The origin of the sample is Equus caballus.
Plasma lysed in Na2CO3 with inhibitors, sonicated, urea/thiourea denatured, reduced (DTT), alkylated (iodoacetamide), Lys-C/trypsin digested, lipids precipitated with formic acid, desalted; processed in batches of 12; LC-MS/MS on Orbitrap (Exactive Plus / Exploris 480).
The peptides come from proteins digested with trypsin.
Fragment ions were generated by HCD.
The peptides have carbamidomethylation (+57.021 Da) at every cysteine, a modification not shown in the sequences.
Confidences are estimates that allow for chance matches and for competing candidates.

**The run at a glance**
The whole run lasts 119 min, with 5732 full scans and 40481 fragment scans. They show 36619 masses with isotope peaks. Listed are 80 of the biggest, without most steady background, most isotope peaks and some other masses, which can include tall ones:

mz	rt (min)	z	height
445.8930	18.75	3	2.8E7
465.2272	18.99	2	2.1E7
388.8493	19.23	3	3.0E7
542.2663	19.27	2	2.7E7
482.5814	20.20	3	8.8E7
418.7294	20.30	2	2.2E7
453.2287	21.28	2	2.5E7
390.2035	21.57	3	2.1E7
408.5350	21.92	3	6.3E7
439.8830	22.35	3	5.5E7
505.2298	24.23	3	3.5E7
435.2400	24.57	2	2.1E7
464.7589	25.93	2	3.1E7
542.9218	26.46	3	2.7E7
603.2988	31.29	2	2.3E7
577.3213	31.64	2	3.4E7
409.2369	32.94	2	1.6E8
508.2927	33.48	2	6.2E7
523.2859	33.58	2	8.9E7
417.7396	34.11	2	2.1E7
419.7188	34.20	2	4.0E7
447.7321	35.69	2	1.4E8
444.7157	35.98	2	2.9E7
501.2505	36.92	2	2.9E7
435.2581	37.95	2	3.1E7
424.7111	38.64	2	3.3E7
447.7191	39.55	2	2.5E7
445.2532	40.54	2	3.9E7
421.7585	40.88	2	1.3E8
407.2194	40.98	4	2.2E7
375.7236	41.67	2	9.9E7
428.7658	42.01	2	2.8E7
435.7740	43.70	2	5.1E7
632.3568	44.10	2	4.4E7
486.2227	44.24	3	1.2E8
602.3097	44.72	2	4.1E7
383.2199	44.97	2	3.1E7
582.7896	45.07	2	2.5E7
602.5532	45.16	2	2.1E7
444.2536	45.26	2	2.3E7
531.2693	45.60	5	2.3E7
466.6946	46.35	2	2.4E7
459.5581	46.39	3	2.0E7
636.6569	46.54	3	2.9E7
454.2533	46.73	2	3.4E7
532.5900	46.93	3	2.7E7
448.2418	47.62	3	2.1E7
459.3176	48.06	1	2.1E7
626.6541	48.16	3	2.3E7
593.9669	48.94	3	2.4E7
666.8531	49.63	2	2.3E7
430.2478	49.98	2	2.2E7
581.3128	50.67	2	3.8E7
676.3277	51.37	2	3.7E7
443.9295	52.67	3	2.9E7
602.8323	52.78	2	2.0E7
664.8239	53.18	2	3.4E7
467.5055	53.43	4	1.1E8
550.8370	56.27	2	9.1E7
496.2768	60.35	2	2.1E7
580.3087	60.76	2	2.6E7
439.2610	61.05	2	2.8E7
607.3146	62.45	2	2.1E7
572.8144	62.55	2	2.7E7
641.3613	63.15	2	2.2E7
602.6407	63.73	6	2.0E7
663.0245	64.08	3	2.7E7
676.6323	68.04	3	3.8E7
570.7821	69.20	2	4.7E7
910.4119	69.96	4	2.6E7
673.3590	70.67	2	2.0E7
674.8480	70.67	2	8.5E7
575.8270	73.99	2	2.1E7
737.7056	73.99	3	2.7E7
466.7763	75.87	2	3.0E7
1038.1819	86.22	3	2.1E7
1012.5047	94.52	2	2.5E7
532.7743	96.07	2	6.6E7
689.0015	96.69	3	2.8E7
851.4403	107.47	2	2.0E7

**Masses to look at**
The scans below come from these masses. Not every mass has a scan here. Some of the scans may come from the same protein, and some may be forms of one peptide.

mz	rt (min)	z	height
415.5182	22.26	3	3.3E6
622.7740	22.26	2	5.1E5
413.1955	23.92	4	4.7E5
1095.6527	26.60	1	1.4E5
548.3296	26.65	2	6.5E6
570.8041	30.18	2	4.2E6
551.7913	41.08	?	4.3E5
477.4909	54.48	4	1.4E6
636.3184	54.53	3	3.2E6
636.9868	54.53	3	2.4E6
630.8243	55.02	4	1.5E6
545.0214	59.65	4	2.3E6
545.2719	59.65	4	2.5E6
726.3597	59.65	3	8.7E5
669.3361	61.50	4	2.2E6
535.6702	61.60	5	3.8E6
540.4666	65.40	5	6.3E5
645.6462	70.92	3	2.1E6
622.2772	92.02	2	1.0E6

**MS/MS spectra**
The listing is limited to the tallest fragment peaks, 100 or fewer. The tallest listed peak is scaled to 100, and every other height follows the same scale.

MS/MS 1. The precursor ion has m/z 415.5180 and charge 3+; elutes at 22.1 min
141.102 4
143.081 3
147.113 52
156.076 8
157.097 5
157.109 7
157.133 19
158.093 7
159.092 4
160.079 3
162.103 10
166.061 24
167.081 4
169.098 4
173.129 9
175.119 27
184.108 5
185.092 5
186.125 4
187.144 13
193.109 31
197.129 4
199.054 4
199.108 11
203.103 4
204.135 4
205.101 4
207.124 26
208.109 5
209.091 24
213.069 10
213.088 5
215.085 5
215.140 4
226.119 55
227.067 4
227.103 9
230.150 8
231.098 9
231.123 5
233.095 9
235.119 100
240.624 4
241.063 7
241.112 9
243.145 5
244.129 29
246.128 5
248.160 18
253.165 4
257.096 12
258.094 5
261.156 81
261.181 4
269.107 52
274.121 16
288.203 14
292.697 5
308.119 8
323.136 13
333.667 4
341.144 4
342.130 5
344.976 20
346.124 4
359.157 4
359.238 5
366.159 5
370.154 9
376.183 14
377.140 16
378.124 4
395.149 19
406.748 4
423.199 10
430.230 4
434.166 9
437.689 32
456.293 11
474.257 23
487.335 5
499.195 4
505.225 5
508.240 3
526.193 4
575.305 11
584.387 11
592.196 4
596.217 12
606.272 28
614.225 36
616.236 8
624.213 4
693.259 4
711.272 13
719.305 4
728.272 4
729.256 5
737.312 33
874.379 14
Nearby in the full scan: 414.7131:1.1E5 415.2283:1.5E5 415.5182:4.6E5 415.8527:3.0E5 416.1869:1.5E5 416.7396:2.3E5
Assigned peaks: y1 at 147.11, y2-H2O at 243.15, y2-NH3 at 244.13, a2 at 246.13, y2 at 261.16, b2 at 274.12, int TED at 346.12, y3-NH3 at 359.16, int PHM at 366.16, int HMT at 370.15, y3 at 376.18, int CPH at 395.15, y7^2+ at 437.69, int HMTE at 499.20, y4 at 505.23, int CPHM at 526.19, y5 at 606.27, int PHMTED at 711.27, y6-H2O at 719.31, y6 at 737.31, y7 at 874.38
Possible sequences:
* ICPHMTEDNK [0.99]

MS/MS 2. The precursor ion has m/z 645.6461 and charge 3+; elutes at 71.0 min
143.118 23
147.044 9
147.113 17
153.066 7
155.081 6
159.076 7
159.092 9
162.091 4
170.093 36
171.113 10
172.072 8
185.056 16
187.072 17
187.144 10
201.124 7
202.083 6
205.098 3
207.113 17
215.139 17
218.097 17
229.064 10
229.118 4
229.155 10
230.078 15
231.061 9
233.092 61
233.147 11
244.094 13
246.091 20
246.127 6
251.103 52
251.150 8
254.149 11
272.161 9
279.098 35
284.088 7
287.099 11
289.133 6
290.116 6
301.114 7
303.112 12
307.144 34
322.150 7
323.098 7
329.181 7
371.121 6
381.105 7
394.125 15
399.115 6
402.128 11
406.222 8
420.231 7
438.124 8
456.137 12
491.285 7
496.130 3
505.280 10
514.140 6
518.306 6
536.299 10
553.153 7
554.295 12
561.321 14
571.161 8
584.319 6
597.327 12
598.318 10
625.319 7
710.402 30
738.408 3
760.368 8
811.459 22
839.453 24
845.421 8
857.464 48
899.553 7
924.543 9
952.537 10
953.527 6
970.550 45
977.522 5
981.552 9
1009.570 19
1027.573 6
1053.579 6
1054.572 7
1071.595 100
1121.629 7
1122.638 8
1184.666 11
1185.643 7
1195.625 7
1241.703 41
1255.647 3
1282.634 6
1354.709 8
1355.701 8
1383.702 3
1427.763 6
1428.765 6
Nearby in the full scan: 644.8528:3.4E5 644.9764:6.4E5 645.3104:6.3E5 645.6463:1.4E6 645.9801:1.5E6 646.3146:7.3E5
Assigned peaks: y2-H2O at 215.14, y2 at 233.15, int GEG at 244.09, a2 at 251.10, int GIT-H2O at 254.15, int GIT at 272.16, b2 at 279.10, int DNG at 287.10, int NGE at 301.11, int PSH at 322.15, b3 at 394.13, int DDNG at 402.13, y7-H2O^2+ at 420.23, int TLFR at 518.31, y9^2+ at 536.30, y5 at 554.30, y6 at 710.40, y7-H2O at 839.45, y7 at 857.46, y8-H2O at 952.54, y8-NH3 at 953.53, y8 at 970.55, y9-H2O at 1053.58, y9-NH3 at 1054.57, y9 at 1071.60, y10 at 1184.67, y11 at 1241.70, y13 at 1427.76, y13 13C at 1428.77
Possible sequences:
* YDDNGEGITLFRPSHLT [0.99]

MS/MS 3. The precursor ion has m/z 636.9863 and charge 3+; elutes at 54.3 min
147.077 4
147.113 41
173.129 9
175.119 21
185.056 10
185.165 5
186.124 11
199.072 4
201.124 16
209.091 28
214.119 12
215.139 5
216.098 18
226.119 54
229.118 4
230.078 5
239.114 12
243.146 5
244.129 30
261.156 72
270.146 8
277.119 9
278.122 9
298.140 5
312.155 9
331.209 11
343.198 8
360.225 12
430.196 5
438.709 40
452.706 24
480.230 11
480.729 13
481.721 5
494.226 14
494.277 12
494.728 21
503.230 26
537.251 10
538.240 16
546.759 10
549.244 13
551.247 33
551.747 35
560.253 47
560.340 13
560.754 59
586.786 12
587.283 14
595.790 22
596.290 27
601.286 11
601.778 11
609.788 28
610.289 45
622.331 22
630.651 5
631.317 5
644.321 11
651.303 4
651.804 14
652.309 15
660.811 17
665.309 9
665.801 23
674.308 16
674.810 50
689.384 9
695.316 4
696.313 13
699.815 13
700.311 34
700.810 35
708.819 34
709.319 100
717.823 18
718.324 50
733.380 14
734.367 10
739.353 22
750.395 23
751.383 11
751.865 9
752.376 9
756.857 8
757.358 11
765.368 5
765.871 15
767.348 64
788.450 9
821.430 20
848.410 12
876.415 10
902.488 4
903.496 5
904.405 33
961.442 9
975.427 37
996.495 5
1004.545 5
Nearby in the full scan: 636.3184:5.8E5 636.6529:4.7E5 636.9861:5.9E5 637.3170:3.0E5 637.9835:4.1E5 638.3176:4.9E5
Assigned peaks: y1 at 147.11, b2 at 230.08, y2-H2O at 243.15, y2-NH3 at 244.13, y2 at 261.16, y3-NH3 at 343.20, y3 at 360.23, int NVES at 430.20, b7^2+ at 452.71, b8-H2O^2+ at 494.23, b8-H2O^2+ 13C at 494.73, b8^2+ at 503.23, b4 at 549.24, b9-H2O^2+ at 551.25, b9-H2O^2+ 13C at 551.75, b9^2+ at 560.25, y5 at 560.34, b9^2+ 13C at 560.75, b10^2+ at 609.79, b10^2+ 13C at 610.29, b11-H2O^2+ at 665.31, b11-NH3^2+ at 665.80, b11^2+ at 674.31, b11^2+ 13C at 674.81, y6 at 689.38, b5 at 696.31, b12-H2O^2+ at 708.82, b12-H2O^2+ 13C at 709.32, b12^2+ at 717.82, b12^2+ 13C at 718.32, a6 at 739.35, b13-H2O^2+ at 765.37, b13-H2O^2+ 13C at 765.87, b6 at 767.35, y7 at 788.45, a7 at 876.42, y8 at 902.49, y8 13C at 903.50, b7 at 904.41
Possible sequences:
* DNYRFAHTNVESLVNK picked at isotope +2 [0.99]

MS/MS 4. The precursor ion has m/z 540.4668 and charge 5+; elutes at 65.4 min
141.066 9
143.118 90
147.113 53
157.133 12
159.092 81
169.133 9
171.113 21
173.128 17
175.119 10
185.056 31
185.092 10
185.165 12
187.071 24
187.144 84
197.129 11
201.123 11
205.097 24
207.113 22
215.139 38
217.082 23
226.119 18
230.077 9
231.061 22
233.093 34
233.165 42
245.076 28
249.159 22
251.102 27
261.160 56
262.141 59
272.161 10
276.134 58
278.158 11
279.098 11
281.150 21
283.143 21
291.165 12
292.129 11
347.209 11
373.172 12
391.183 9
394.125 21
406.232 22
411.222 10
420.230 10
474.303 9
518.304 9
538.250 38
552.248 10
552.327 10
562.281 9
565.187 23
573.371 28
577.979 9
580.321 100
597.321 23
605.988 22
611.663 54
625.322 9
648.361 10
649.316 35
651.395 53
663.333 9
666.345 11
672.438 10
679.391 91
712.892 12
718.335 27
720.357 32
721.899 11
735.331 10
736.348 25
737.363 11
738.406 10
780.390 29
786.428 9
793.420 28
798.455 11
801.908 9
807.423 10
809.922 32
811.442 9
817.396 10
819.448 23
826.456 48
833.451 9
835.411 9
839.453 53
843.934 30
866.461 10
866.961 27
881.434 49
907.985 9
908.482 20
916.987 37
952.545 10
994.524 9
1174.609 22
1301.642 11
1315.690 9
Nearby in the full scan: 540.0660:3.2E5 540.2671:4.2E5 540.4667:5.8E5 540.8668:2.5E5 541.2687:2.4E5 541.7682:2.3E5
Assigned peaks: y1 at 147.11, a2 at 251.10, y2 at 262.14, int GIT at 272.16, b2 at 279.10, y3-H2O at 373.17, y3 at 391.18, b3 at 394.13, y4 at 538.25, b5 at 565.19, y14^3+ at 577.98, y15^3+ at 611.66, y5-NH3 at 649.32, y5 at 666.35, b19^3+ at 720.36, y6 at 780.39, y13^2+ at 809.92, y14^2+ at 866.46, y14^2+ 13C at 866.96, y7 at 881.43, y15-H2O^2+ at 907.99, y15-NH3^2+ at 908.48, y15^2+ at 916.99, y8 at 994.52
Possible sequences:
* YDDNGEGITLFRPSHLTNKFEDK picked at isotope +2 [0.99]

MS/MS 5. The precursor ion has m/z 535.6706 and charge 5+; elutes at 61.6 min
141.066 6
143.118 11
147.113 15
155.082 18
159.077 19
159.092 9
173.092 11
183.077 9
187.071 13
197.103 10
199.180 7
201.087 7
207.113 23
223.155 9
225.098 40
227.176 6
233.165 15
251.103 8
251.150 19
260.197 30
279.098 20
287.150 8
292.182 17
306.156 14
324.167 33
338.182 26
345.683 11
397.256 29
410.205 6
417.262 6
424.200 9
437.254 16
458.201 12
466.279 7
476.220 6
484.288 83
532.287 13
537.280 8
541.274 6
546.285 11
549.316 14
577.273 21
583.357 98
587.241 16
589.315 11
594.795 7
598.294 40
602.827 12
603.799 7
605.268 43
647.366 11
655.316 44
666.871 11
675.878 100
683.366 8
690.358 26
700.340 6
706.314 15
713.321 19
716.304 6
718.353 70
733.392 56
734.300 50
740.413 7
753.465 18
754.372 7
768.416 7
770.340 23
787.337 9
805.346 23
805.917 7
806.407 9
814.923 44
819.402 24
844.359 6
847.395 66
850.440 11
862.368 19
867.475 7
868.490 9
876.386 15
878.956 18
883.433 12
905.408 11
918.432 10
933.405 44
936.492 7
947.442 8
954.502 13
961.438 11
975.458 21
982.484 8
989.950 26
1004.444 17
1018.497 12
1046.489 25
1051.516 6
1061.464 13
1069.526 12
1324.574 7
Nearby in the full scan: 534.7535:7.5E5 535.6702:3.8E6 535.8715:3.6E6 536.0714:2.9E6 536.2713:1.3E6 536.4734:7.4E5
Assigned peaks: y1 at 147.11, int GP at 155.08, int GE-CO at 159.08, int TA at 173.09, int EA-H2O at 183.08, int GE at 187.07, int SH-CO at 197.10, int EA at 201.09, int HL-CO at 223.16, int SH at 225.10, a2 at 233.17, int YD-CO at 251.10, int HL at 251.15, y2 at 260.20, int YD at 279.10, y5^2+ at 292.18, int VSH-H2O at 306.16, int VSH at 324.17, int SHL at 338.18, y3 at 397.26, b3 at 417.26, b7^2+ at 424.20, int IVSH at 437.25, int RDGE at 458.20, y4-H2O at 466.28, y4 at 484.29, b4 at 532.29, int PRTAD at 541.27, y5 at 583.36, b5 at 589.32, int PRTADG at 598.29, y12^2+ at 647.37, y13-H2O^2+ at 666.87, y13^2+ at 675.88, a6 at 690.36, b6-H2O at 700.34, b6 at 718.35, y14^2+ at 733.39, y7 at 753.47, y15-H2O^2+ at 805.92, y15-NH3^2+ at 806.41, y15^2+ at 814.92, a7 at 819.40, b7 at 847.40, y16^2+ at 850.44, y8 at 868.49, y17^2+ at 878.96, b8 at 918.43, b18^2+ at 961.44, b9 at 975.46, b19^2+ at 989.95, a10 at 1018.50, b10 at 1046.49, b12 at 1324.57
Possible sequences:
* IFRDGEEAGAYDGPRTADGIVSHLK [0.99]

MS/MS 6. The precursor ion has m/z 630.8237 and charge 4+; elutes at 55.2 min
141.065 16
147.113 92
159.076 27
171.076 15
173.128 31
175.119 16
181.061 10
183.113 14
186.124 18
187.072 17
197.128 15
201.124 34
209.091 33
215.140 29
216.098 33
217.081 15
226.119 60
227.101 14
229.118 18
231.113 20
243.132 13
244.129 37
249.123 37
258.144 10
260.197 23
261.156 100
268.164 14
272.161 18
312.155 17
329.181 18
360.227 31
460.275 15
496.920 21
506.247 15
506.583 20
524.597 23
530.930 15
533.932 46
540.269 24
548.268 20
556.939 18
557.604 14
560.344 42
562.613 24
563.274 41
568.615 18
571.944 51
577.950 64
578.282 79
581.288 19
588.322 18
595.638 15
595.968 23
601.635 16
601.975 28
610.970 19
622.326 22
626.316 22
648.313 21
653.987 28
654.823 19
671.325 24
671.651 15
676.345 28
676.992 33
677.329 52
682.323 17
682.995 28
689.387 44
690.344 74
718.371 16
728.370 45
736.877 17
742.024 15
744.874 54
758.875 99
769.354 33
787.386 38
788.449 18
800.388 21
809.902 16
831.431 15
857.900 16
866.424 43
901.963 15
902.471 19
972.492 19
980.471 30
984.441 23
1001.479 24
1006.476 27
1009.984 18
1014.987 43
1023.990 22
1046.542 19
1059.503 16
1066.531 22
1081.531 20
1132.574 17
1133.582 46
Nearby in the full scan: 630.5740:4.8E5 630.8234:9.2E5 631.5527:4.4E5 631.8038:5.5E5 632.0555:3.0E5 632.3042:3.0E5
Assigned peaks: y1 at 147.11, y2-NH3 at 244.13, y2 at 261.16, y5-NH3^2+ at 272.16, y3 at 360.23, b13^3+ at 506.25, b13^3+ 13C at 506.58, y5 at 560.34, b15^3+ at 577.95, b15^3+ 13C at 578.28, b10^2+ at 581.29, b16^3+ at 610.97, precursor-NH3^4+ at 626.32, b17^3+ at 653.99, b11^2+ at 654.82, b18^3+ at 683.00, y6 at 689.39, b12^2+ at 690.34, b7 at 728.37, b13^2+ at 758.88, y7 at 788.45, b14-H2O^2+ at 800.39, b15-NH3^2+ at 857.90, b15^2+ at 866.42, b17^2+ at 980.47, b18-H2O^2+ at 1014.99, b18^2+ at 1023.99
Possible sequences:
* AASNLRDNYRFAHTNVESLVNK picked at isotope +1 [0.98]

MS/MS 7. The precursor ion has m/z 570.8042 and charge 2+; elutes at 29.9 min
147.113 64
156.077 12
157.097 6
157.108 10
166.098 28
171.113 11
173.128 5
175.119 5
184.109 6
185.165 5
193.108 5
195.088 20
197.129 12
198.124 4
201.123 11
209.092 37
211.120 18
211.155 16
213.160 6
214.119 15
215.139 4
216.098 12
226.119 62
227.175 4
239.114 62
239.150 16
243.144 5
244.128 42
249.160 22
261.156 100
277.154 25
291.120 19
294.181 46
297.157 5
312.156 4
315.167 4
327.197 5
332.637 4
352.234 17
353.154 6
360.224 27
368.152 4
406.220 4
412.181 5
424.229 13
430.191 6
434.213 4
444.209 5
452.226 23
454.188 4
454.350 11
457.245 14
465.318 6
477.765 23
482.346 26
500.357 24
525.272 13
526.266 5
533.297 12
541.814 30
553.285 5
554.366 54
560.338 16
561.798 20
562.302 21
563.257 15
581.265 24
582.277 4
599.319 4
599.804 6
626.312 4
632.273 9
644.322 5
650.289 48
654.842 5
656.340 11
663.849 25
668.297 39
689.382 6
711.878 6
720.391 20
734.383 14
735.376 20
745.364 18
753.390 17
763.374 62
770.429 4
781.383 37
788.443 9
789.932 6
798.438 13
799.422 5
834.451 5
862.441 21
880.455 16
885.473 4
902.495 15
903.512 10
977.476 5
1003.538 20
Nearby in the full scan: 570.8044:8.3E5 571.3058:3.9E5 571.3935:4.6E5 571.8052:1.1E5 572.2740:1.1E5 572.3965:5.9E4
Assigned peaks: y1 at 147.11, int SL-CO at 173.13, int LV-CO at 185.17, int SL at 201.12, a2 at 211.12, int LV at 213.16, int NV at 214.12, int TN at 216.10, b2 at 239.11, y2-H2O at 243.14, y2-NH3 at 244.13, y2 at 261.16, int TNV-H2O at 297.16, int TNV at 315.17, b3 at 353.15, y3 at 360.22, a4 at 424.23, int NVES at 430.19, b4-H2O at 434.21, int TNVE at 444.21, b4 at 452.23, y5 at 560.34, precursor-H2O^2+ at 561.80, precursor-H2O^2+ 13C at 562.30, b5-H2O at 563.26, b5 at 581.27, b6-H2O at 650.29, b6 at 668.30, y6 at 689.38, a7 at 753.39, b7-H2O at 763.37, y7-H2O at 770.43, b7 at 781.38, y7 at 788.44, b8-H2O at 862.44, b8 at 880.46, y8-NH3 at 885.47, y8 at 902.50, b9-NH3 at 977.48, y9 at 1003.54
Possible sequences:
* HTNVESLVNK [0.99]

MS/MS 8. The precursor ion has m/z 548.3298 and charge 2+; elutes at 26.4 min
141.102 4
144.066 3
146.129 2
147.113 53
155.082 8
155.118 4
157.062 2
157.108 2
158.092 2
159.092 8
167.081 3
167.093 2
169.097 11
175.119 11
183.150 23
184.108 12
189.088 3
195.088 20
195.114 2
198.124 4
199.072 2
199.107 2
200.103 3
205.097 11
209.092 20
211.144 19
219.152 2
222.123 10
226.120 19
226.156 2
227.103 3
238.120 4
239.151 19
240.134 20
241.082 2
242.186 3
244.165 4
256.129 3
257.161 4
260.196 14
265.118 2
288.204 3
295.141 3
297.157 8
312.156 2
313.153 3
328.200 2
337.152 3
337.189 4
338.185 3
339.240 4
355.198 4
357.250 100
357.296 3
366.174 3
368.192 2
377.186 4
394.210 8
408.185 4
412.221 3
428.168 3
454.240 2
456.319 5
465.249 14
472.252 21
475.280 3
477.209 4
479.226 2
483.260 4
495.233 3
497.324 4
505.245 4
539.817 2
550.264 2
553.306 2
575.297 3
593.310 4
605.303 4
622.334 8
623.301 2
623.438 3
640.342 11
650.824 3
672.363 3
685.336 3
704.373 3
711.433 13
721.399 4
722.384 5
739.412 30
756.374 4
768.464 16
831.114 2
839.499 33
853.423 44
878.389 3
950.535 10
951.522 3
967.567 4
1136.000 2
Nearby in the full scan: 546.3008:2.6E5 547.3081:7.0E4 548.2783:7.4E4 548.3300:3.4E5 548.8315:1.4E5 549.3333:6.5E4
Assigned peaks: int PA-CO at 141.10, y1 at 147.11, int GP at 155.08, int PA at 169.10, int PL-CO at 183.15, int QA at 200.10, int PL at 211.14, int AGP at 226.12, int PAS-H2O at 238.12, b2-H2O at 239.15, b2-NH3 at 240.13, y2-H2O at 242.19, int PAS at 256.13, b2 at 257.16, y2 at 260.20, int AGPA at 297.16, b7-NH3^2+ at 312.16, int GPAS at 313.15, b3 at 328.20, y3-H2O at 339.24, int PASV at 355.20, y3 at 357.25, b4-NH3 at 368.19, y4 at 456.32, b5-NH3 at 465.25, b10^2+ at 475.28, precursor-NH3^2+ at 539.82, b6 at 553.31, b7-H2O at 622.33, b7 at 640.34, y7 at 711.43, b8-H2O at 721.40, b8-NH3 at 722.38, b8 at 739.41, y8 at 768.46, y9 at 839.50, y10-NH3 at 950.54, y10 at 967.57
Possible sequences:
* KQAGPASVPLK [0.99]

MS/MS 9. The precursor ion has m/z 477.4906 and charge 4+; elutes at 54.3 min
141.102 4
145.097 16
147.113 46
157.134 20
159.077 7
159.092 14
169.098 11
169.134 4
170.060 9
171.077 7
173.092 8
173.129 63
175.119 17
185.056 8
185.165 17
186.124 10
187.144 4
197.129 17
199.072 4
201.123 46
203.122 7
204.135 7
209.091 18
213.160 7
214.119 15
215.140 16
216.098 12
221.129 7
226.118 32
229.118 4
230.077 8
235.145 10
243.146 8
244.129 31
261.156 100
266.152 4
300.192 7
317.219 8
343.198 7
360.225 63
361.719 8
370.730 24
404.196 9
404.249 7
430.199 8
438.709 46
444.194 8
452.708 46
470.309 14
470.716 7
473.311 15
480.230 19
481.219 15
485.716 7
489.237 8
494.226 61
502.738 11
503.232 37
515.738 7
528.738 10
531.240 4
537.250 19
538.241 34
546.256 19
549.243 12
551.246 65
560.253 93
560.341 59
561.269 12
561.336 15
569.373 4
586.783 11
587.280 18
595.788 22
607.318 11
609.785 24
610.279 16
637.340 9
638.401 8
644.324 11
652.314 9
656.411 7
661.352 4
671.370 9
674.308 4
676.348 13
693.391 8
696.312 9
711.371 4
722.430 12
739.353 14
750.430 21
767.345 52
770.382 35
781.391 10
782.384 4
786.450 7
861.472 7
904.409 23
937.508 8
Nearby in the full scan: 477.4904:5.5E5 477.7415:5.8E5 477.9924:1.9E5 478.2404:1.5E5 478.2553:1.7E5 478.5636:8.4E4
Relative to scan 7, this peptide measures about 766.34 Da heavier. Recurring here: that scan's y1, y2, y3 and y5.
Assigned peaks: y1 at 147.11, int SL-CO at 173.13, int LV-CO at 185.17, int NV-CO at 186.12, int SL at 201.12, int LV at 213.16, int NV at 214.12, int TN at 216.10, int VE at 229.12, b2 at 230.08, y2-H2O at 243.15, y2-NH3 at 244.13, y2 at 261.16, int SLV at 300.19, y3-NH3 at 343.20, y3 at 360.23, b7-NH3^2+ at 444.19, b7^2+ at 452.71, y4 at 473.31, b8-H2O^2+ at 494.23, b8^2+ at 503.23, b4 at 549.24, b9-H2O^2+ at 551.25, b9^2+ at 560.25, y5 at 560.34, b10^2+ at 609.79, y6-H2O at 671.37, b11^2+ at 674.31, b5 at 696.31, a6 at 739.35, b6 at 767.35, b7 at 904.41
Possible sequences:
* DNYRFAHTNVESLVNK [0.99]

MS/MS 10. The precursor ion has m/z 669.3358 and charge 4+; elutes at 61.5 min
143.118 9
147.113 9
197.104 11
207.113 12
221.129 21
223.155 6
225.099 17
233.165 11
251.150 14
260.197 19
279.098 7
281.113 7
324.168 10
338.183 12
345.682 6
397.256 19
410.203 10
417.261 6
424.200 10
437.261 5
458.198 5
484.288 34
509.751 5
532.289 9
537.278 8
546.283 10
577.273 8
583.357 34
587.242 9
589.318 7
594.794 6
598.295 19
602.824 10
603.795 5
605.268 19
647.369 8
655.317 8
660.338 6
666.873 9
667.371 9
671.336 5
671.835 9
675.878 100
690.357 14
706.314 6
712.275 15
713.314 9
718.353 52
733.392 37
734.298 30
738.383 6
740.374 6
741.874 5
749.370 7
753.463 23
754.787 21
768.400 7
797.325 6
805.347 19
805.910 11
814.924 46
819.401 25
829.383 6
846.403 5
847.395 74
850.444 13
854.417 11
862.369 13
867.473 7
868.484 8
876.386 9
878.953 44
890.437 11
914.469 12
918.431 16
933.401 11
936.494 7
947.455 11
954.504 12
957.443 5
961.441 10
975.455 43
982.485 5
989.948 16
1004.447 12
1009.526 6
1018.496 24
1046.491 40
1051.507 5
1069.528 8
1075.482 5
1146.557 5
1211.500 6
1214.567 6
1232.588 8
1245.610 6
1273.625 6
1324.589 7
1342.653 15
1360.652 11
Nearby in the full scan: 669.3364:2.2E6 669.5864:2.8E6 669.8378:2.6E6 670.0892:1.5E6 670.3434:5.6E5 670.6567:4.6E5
Same neutral mass as scan 5, at another charge and at about the same time. The peaks in common include that scan's y7, y8, y12^2+, y13^2+, y14^2+, y15^2+, y16^2+ and y17^2+.
Assigned peaks: y1 at 147.11, int SH-CO at 197.10, int HL-CO at 223.16, int SH at 225.10, a2 at 233.17, int HL at 251.15, y2 at 260.20, int YD at 279.10, int VSH at 324.17, int SHL at 338.18, y3 at 397.26, b3 at 417.26, b7^2+ at 424.20, int RDGE at 458.20, y4 at 484.29, b4 at 532.29, y5 at 583.36, int PRTADG at 598.30, y12^2+ at 647.37, y13-H2O^2+ at 666.87, y13-NH3^2+ at 667.37, y13^2+ at 675.88, a6 at 690.36, b6 at 718.35, y14^2+ at 733.39, y7 at 753.46, y15^2+ at 814.92, a7 at 819.40, b7-H2O at 829.38, b7 at 847.40, y16^2+ at 850.44, y24^3+ at 854.42, y8 at 868.48, y17^2+ at 878.95, a8 at 890.44, y18^2+ at 914.47, b8 at 918.43, a9 at 947.46, b9-H2O at 957.44, b18^2+ at 961.44, b9 at 975.46, b19^2+ at 989.95, a10 at 1018.50, b10 at 1046.49, b12 at 1324.59
Possible sequences:
* IFRDGEEAGAYDGPRTADGIVSHLK [0.99]

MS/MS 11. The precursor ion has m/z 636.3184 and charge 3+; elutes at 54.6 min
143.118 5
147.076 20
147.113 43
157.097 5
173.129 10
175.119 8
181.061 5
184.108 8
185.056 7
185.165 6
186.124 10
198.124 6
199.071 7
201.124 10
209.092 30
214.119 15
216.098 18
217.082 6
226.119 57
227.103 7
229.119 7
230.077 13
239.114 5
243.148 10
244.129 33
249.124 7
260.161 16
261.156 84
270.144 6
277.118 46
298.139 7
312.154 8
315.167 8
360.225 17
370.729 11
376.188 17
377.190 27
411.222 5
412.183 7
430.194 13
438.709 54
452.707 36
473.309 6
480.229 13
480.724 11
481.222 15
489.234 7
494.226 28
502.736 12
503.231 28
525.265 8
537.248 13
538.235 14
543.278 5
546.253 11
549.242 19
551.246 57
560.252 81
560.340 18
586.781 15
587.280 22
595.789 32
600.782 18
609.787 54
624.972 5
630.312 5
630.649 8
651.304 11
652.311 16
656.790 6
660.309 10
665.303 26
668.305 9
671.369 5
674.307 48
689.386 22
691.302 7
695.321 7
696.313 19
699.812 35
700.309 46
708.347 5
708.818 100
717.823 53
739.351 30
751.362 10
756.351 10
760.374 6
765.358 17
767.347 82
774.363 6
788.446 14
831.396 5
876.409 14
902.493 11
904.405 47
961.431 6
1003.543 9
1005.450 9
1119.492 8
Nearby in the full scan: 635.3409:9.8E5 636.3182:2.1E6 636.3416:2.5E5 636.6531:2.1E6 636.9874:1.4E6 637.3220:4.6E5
Same neutral mass as scan 9, at another charge and at about the same time. Shared peaks include scan 9's b9^2+, b10^2+, b11^2+, y1, y2, y3, y4 and y5.
Assigned peaks: y1 at 147.11, int SL-CO at 173.13, int NV-CO at 186.12, int ES-H2O at 199.07, int SL at 201.12, int NV at 214.12, int TN at 216.10, int ES at 217.08, int VE at 229.12, b2 at 230.08, int HT at 239.11, y2-H2O at 243.15, y2-NH3 at 244.13, y2 at 261.16, int TNV at 315.17, y3 at 360.23, int NVES at 430.19, b7^2+ at 452.71, y4 at 473.31, b8-H2O^2+ at 494.23, b8^2+ at 503.23, b4 at 549.24, b9-H2O^2+ at 551.25, b9^2+ at 560.25, y5 at 560.34, b10-H2O^2+ at 600.78, b10^2+ at 609.79, precursor-H2O^3+ at 630.31, precursor-NH3^3+ at 630.65, b11-H2O^2+ at 665.30, y6-H2O at 671.37, b11^2+ at 674.31, y6 at 689.39, b5 at 696.31, b12-H2O^2+ at 708.82, b12^2+ at 717.82, a6 at 739.35, b13-H2O^2+ at 765.36, b6 at 767.35, b13^2+ at 774.36, y7 at 788.45, a7 at 876.41, y8 at 902.49, b7 at 904.41, y9 at 1003.54, b8 at 1005.45, b9 at 1119.49
Possible sequences:
* DNYRFAHTNVESLVNK [0.99]

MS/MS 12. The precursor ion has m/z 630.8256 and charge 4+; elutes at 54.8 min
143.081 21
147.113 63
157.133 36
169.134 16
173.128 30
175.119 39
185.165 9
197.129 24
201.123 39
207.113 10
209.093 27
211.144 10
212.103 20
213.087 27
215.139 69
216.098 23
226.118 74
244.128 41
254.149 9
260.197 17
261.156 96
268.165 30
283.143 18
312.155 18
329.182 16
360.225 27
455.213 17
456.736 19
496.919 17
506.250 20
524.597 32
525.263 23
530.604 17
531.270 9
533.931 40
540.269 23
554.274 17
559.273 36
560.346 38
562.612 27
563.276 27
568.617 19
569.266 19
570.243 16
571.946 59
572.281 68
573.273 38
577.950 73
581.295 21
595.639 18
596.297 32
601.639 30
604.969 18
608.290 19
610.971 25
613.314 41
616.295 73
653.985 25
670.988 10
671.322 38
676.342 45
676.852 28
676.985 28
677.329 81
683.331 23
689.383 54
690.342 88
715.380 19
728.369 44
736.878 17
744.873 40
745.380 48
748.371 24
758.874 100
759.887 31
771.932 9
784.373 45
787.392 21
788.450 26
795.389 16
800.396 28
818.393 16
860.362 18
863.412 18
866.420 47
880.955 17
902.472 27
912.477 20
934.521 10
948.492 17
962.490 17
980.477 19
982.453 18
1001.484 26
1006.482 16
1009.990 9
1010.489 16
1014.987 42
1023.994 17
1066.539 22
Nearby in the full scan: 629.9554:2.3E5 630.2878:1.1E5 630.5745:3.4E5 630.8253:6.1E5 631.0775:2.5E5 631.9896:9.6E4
Assigned peaks: b2 at 143.08, y1 at 147.11, b3-H2O at 212.10, y2-NH3 at 244.13, y2 at 261.16, y3 at 360.23, b13^3+ at 506.25, y5 at 560.35, b10-H2O^2+ at 572.28, b15^3+ at 577.95, b10^2+ at 581.30, b16^3+ at 610.97, b17^3+ at 653.99, y6 at 689.38, b12^2+ at 690.34, b7 at 728.37, b13^2+ at 758.87, y7 at 788.45, b14-H2O^2+ at 800.40, b15^2+ at 866.42, b17^2+ at 980.48, b18-H2O^2+ at 1014.99, b18^2+ at 1023.99
Possible sequences:
* AASNLRDNYRFAHTNVESLVNK picked at isotope +1 [0.99]

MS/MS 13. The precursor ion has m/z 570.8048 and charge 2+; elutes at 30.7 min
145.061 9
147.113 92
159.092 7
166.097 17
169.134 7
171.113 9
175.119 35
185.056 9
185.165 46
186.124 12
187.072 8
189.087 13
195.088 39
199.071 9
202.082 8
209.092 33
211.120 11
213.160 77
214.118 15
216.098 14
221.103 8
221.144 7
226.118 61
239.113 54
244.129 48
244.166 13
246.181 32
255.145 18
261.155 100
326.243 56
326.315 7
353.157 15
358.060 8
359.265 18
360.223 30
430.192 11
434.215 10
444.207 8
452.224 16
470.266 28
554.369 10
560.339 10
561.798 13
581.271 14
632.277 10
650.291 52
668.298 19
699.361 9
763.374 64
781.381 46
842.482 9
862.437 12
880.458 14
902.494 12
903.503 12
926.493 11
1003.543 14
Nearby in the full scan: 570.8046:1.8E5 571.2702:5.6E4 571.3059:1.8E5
Same precursor as scan 7. Shared peaks include that scan's b7, b8, y1, y2, y3, y5, y8 and y9.
Assigned peaks: y1 at 147.11, int LV-CO at 185.17, int NV-CO at 186.12, a2 at 211.12, int LV at 213.16, int NV at 214.12, int TN at 216.10, b2-H2O at 221.10, b2 at 239.11, y2-NH3 at 244.13, y2 at 261.16, b3 at 353.16, y3 at 360.22, int NVES at 430.19, b4-H2O at 434.22, int TNVE at 444.21, b4 at 452.22, y5 at 560.34, precursor-H2O^2+ at 561.80, b5 at 581.27, b6-H2O at 650.29, b6 at 668.30, b7-H2O at 763.37, b7 at 781.38, b8-H2O at 862.44, b8 at 880.46, y8 at 902.49, y8 13C at 903.50, y9 at 1003.54
Possible sequences:
* HTNVESLVNK [0.99]

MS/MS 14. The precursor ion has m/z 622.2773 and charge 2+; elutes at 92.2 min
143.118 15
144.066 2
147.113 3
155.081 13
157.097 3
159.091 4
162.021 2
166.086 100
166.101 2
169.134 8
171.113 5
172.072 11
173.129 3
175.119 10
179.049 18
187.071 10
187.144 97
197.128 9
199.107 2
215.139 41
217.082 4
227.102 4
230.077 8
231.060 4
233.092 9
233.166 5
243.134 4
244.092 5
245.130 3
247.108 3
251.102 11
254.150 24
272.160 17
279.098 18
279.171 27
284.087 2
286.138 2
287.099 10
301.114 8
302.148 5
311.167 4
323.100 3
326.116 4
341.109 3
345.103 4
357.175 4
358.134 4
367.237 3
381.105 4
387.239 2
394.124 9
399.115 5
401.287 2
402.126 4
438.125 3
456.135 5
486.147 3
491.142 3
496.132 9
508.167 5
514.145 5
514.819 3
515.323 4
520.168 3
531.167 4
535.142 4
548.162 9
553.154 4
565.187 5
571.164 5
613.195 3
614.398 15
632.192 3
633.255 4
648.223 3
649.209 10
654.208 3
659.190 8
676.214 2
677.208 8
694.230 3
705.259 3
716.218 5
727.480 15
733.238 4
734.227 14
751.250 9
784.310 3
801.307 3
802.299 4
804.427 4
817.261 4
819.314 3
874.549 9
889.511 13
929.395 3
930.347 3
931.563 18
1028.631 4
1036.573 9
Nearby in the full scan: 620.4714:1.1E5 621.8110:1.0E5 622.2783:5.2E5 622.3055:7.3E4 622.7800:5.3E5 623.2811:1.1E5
Compared with scan 2, the neutral mass is about 691.38 Da lighter. The peaks in common include scan 2's b2 and b3. Shifted by that mass: scan 2's y7 to 166.09 (y1 here), y8 to 279.17 (y2 here).
Assigned peaks: y1 at 166.09, int GEG at 244.09, a2 at 251.10, int GIT-H2O at 254.15, int GIT at 272.16, b2 at 279.10, y2 at 279.17, int DNG at 287.10, int NGE at 301.11, int DDN at 345.10, int GEGI at 357.18, int NGEG at 358.13, b3 at 394.12, int DDNG at 402.13, b4-NH3 at 491.14, b4 at 508.17, b5-NH3 at 548.16, b5 at 565.19, b6-H2O at 676.21, b6-NH3 at 677.21, b6 at 694.23, b7-H2O at 733.24, b7-NH3 at 734.23, b7 at 751.25
Possible sequences:
* YDDNGEGITLF [0.99]

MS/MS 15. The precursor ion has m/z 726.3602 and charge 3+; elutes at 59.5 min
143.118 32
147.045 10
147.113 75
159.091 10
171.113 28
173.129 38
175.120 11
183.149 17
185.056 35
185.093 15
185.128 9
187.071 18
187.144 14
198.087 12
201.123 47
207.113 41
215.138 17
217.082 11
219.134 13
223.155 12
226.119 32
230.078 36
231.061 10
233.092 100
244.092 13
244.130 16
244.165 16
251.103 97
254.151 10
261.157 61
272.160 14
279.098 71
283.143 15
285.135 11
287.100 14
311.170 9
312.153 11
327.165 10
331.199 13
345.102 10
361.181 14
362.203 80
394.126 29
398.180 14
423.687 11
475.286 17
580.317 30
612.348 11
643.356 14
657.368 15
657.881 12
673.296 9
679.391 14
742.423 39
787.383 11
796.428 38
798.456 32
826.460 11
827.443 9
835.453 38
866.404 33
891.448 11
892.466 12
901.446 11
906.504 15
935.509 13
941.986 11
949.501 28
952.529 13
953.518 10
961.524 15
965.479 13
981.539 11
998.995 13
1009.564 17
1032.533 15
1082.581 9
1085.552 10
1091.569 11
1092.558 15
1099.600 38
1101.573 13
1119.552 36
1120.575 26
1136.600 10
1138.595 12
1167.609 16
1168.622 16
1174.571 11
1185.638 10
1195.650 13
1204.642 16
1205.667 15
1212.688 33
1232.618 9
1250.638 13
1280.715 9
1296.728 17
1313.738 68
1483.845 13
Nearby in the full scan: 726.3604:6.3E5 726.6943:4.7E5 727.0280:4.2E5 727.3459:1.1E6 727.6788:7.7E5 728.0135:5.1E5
Relative to scan 2, this peptide measures about 242.14 Da heavier. The peaks in common include scan 2's b2 and b3. Moved by the same mass: scan 2's y2 to 475.29 (y4 here), y5 to 796.43 (y7 here), y6 to 952.53 (y8 here), y7 to 1099.60 (y9 here), y8 to 1212.69 (y10 here).
Assigned peaks: y1 at 147.11, int GEG at 244.09, y2-NH3 at 244.13, a2 at 251.10, int GIT-H2O at 254.15, y2 at 261.16, int GIT at 272.16, b2 at 279.10, int DNG at 287.10, int DDN at 345.10, y3 at 362.20, b3 at 394.13, y4 at 475.29, y5 at 612.35, y11^2+ at 657.37, y13^2+ at 742.42, y7 at 796.43, y15-H2O^2+ at 826.46, y15^2+ at 835.45, y16^2+ at 892.47, y8-NH3 at 935.51, y8 at 952.53, y18-NH3^2+ at 999.00, y9-NH3 at 1082.58, y9 at 1099.60, y10-NH3 at 1195.65, y10 at 1212.69, y11-NH3 at 1296.73, y11 at 1313.74, y13 at 1483.85
Possible sequences:
* YDDNGEGITLFRPSHLTNK [0.99]

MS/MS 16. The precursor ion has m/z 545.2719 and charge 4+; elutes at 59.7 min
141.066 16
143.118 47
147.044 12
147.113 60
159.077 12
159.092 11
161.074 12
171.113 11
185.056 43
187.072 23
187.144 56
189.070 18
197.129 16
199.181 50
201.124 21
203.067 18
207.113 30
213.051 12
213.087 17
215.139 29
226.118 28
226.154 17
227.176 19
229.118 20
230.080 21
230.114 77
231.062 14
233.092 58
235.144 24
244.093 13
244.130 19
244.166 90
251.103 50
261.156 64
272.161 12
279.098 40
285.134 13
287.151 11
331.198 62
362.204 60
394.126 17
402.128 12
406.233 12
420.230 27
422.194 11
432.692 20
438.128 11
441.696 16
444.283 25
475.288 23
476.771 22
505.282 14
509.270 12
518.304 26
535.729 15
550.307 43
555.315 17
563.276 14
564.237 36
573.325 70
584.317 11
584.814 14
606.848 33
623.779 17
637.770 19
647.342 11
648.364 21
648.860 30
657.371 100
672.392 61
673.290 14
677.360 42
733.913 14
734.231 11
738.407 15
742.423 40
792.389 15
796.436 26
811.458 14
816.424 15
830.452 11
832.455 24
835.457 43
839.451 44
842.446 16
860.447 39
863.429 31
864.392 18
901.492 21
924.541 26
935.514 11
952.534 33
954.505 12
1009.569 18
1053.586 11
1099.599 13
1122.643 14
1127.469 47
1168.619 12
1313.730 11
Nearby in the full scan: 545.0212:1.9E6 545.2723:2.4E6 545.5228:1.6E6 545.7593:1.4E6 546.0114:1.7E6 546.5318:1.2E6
Assigned peaks: y1 at 147.11, int GEG at 244.09, y2-NH3 at 244.13, a2 at 251.10, y2 at 261.16, int GIT at 272.16, b2 at 279.10, y3 at 362.20, b3 at 394.13, int DDNG at 402.13, y4 at 475.29, y8^2+ at 476.77, y9^2+ at 550.31, y10^2+ at 606.85, y11-H2O^2+ at 648.36, y11-NH3^2+ at 648.86, y11^2+ at 657.37, y13-NH3^2+ at 733.91, b7-NH3 at 734.23, y13^2+ at 742.42, y7 at 796.44, y15^2+ at 835.46, y8-NH3 at 935.51, y8 at 952.53, y9 at 1099.60, y11 at 1313.73
Possible sequences:
* YDDNGEGITLFRPSHLTNK picked at isotope +1 [0.99]

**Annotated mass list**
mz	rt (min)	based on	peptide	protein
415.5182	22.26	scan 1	ICPHMTEDNK	PDIA3
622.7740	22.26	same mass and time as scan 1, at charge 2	ICPHMTEDNK	PDIA3
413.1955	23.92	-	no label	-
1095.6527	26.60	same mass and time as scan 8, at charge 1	KQAGPASVPLK	PDIA3
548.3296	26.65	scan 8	KQAGPASVPLK	PDIA3
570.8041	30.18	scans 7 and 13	HTNVESLVNK	PDIA3
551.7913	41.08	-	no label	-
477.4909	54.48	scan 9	DNYRFAHTNVESLVNK	PDIA3
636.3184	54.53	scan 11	DNYRFAHTNVESLVNK	PDIA3
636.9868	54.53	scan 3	DNYRFAHTNVESLVNK picked at isotope +2	PDIA3
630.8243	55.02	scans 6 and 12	AASNLRDNYRFAHTNVESLVNK picked at isotope +1	PDIA3
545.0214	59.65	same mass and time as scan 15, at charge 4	YDDNGEGITLFRPSHLTNK	PDIA3
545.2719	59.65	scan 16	YDDNGEGITLFRPSHLTNK picked at isotope +1	PDIA3
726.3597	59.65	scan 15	YDDNGEGITLFRPSHLTNK	PDIA3
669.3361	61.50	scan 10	IFRDGEEAGAYDGPRTADGIVSHLK	PDIA3
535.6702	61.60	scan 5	IFRDGEEAGAYDGPRTADGIVSHLK	PDIA3
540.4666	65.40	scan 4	YDDNGEGITLFRPSHLTNKFEDK picked at isotope +2	PDIA3
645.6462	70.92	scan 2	YDDNGEGITLFRPSHLT	PDIA3
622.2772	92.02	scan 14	YDDNGEGITLF	PDIA3

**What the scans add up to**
- Scans 1, 2, 3, 4, 5, 6, 7, 8, 9, 10, 11, 12, 13, 14, 15 and 16: 10 peptides of Protein disulfide-isomerase (PDIA3, A0A9L0SBW6). These scans cover residues 105-140, 174-218 and 243-252 of its 512 residues.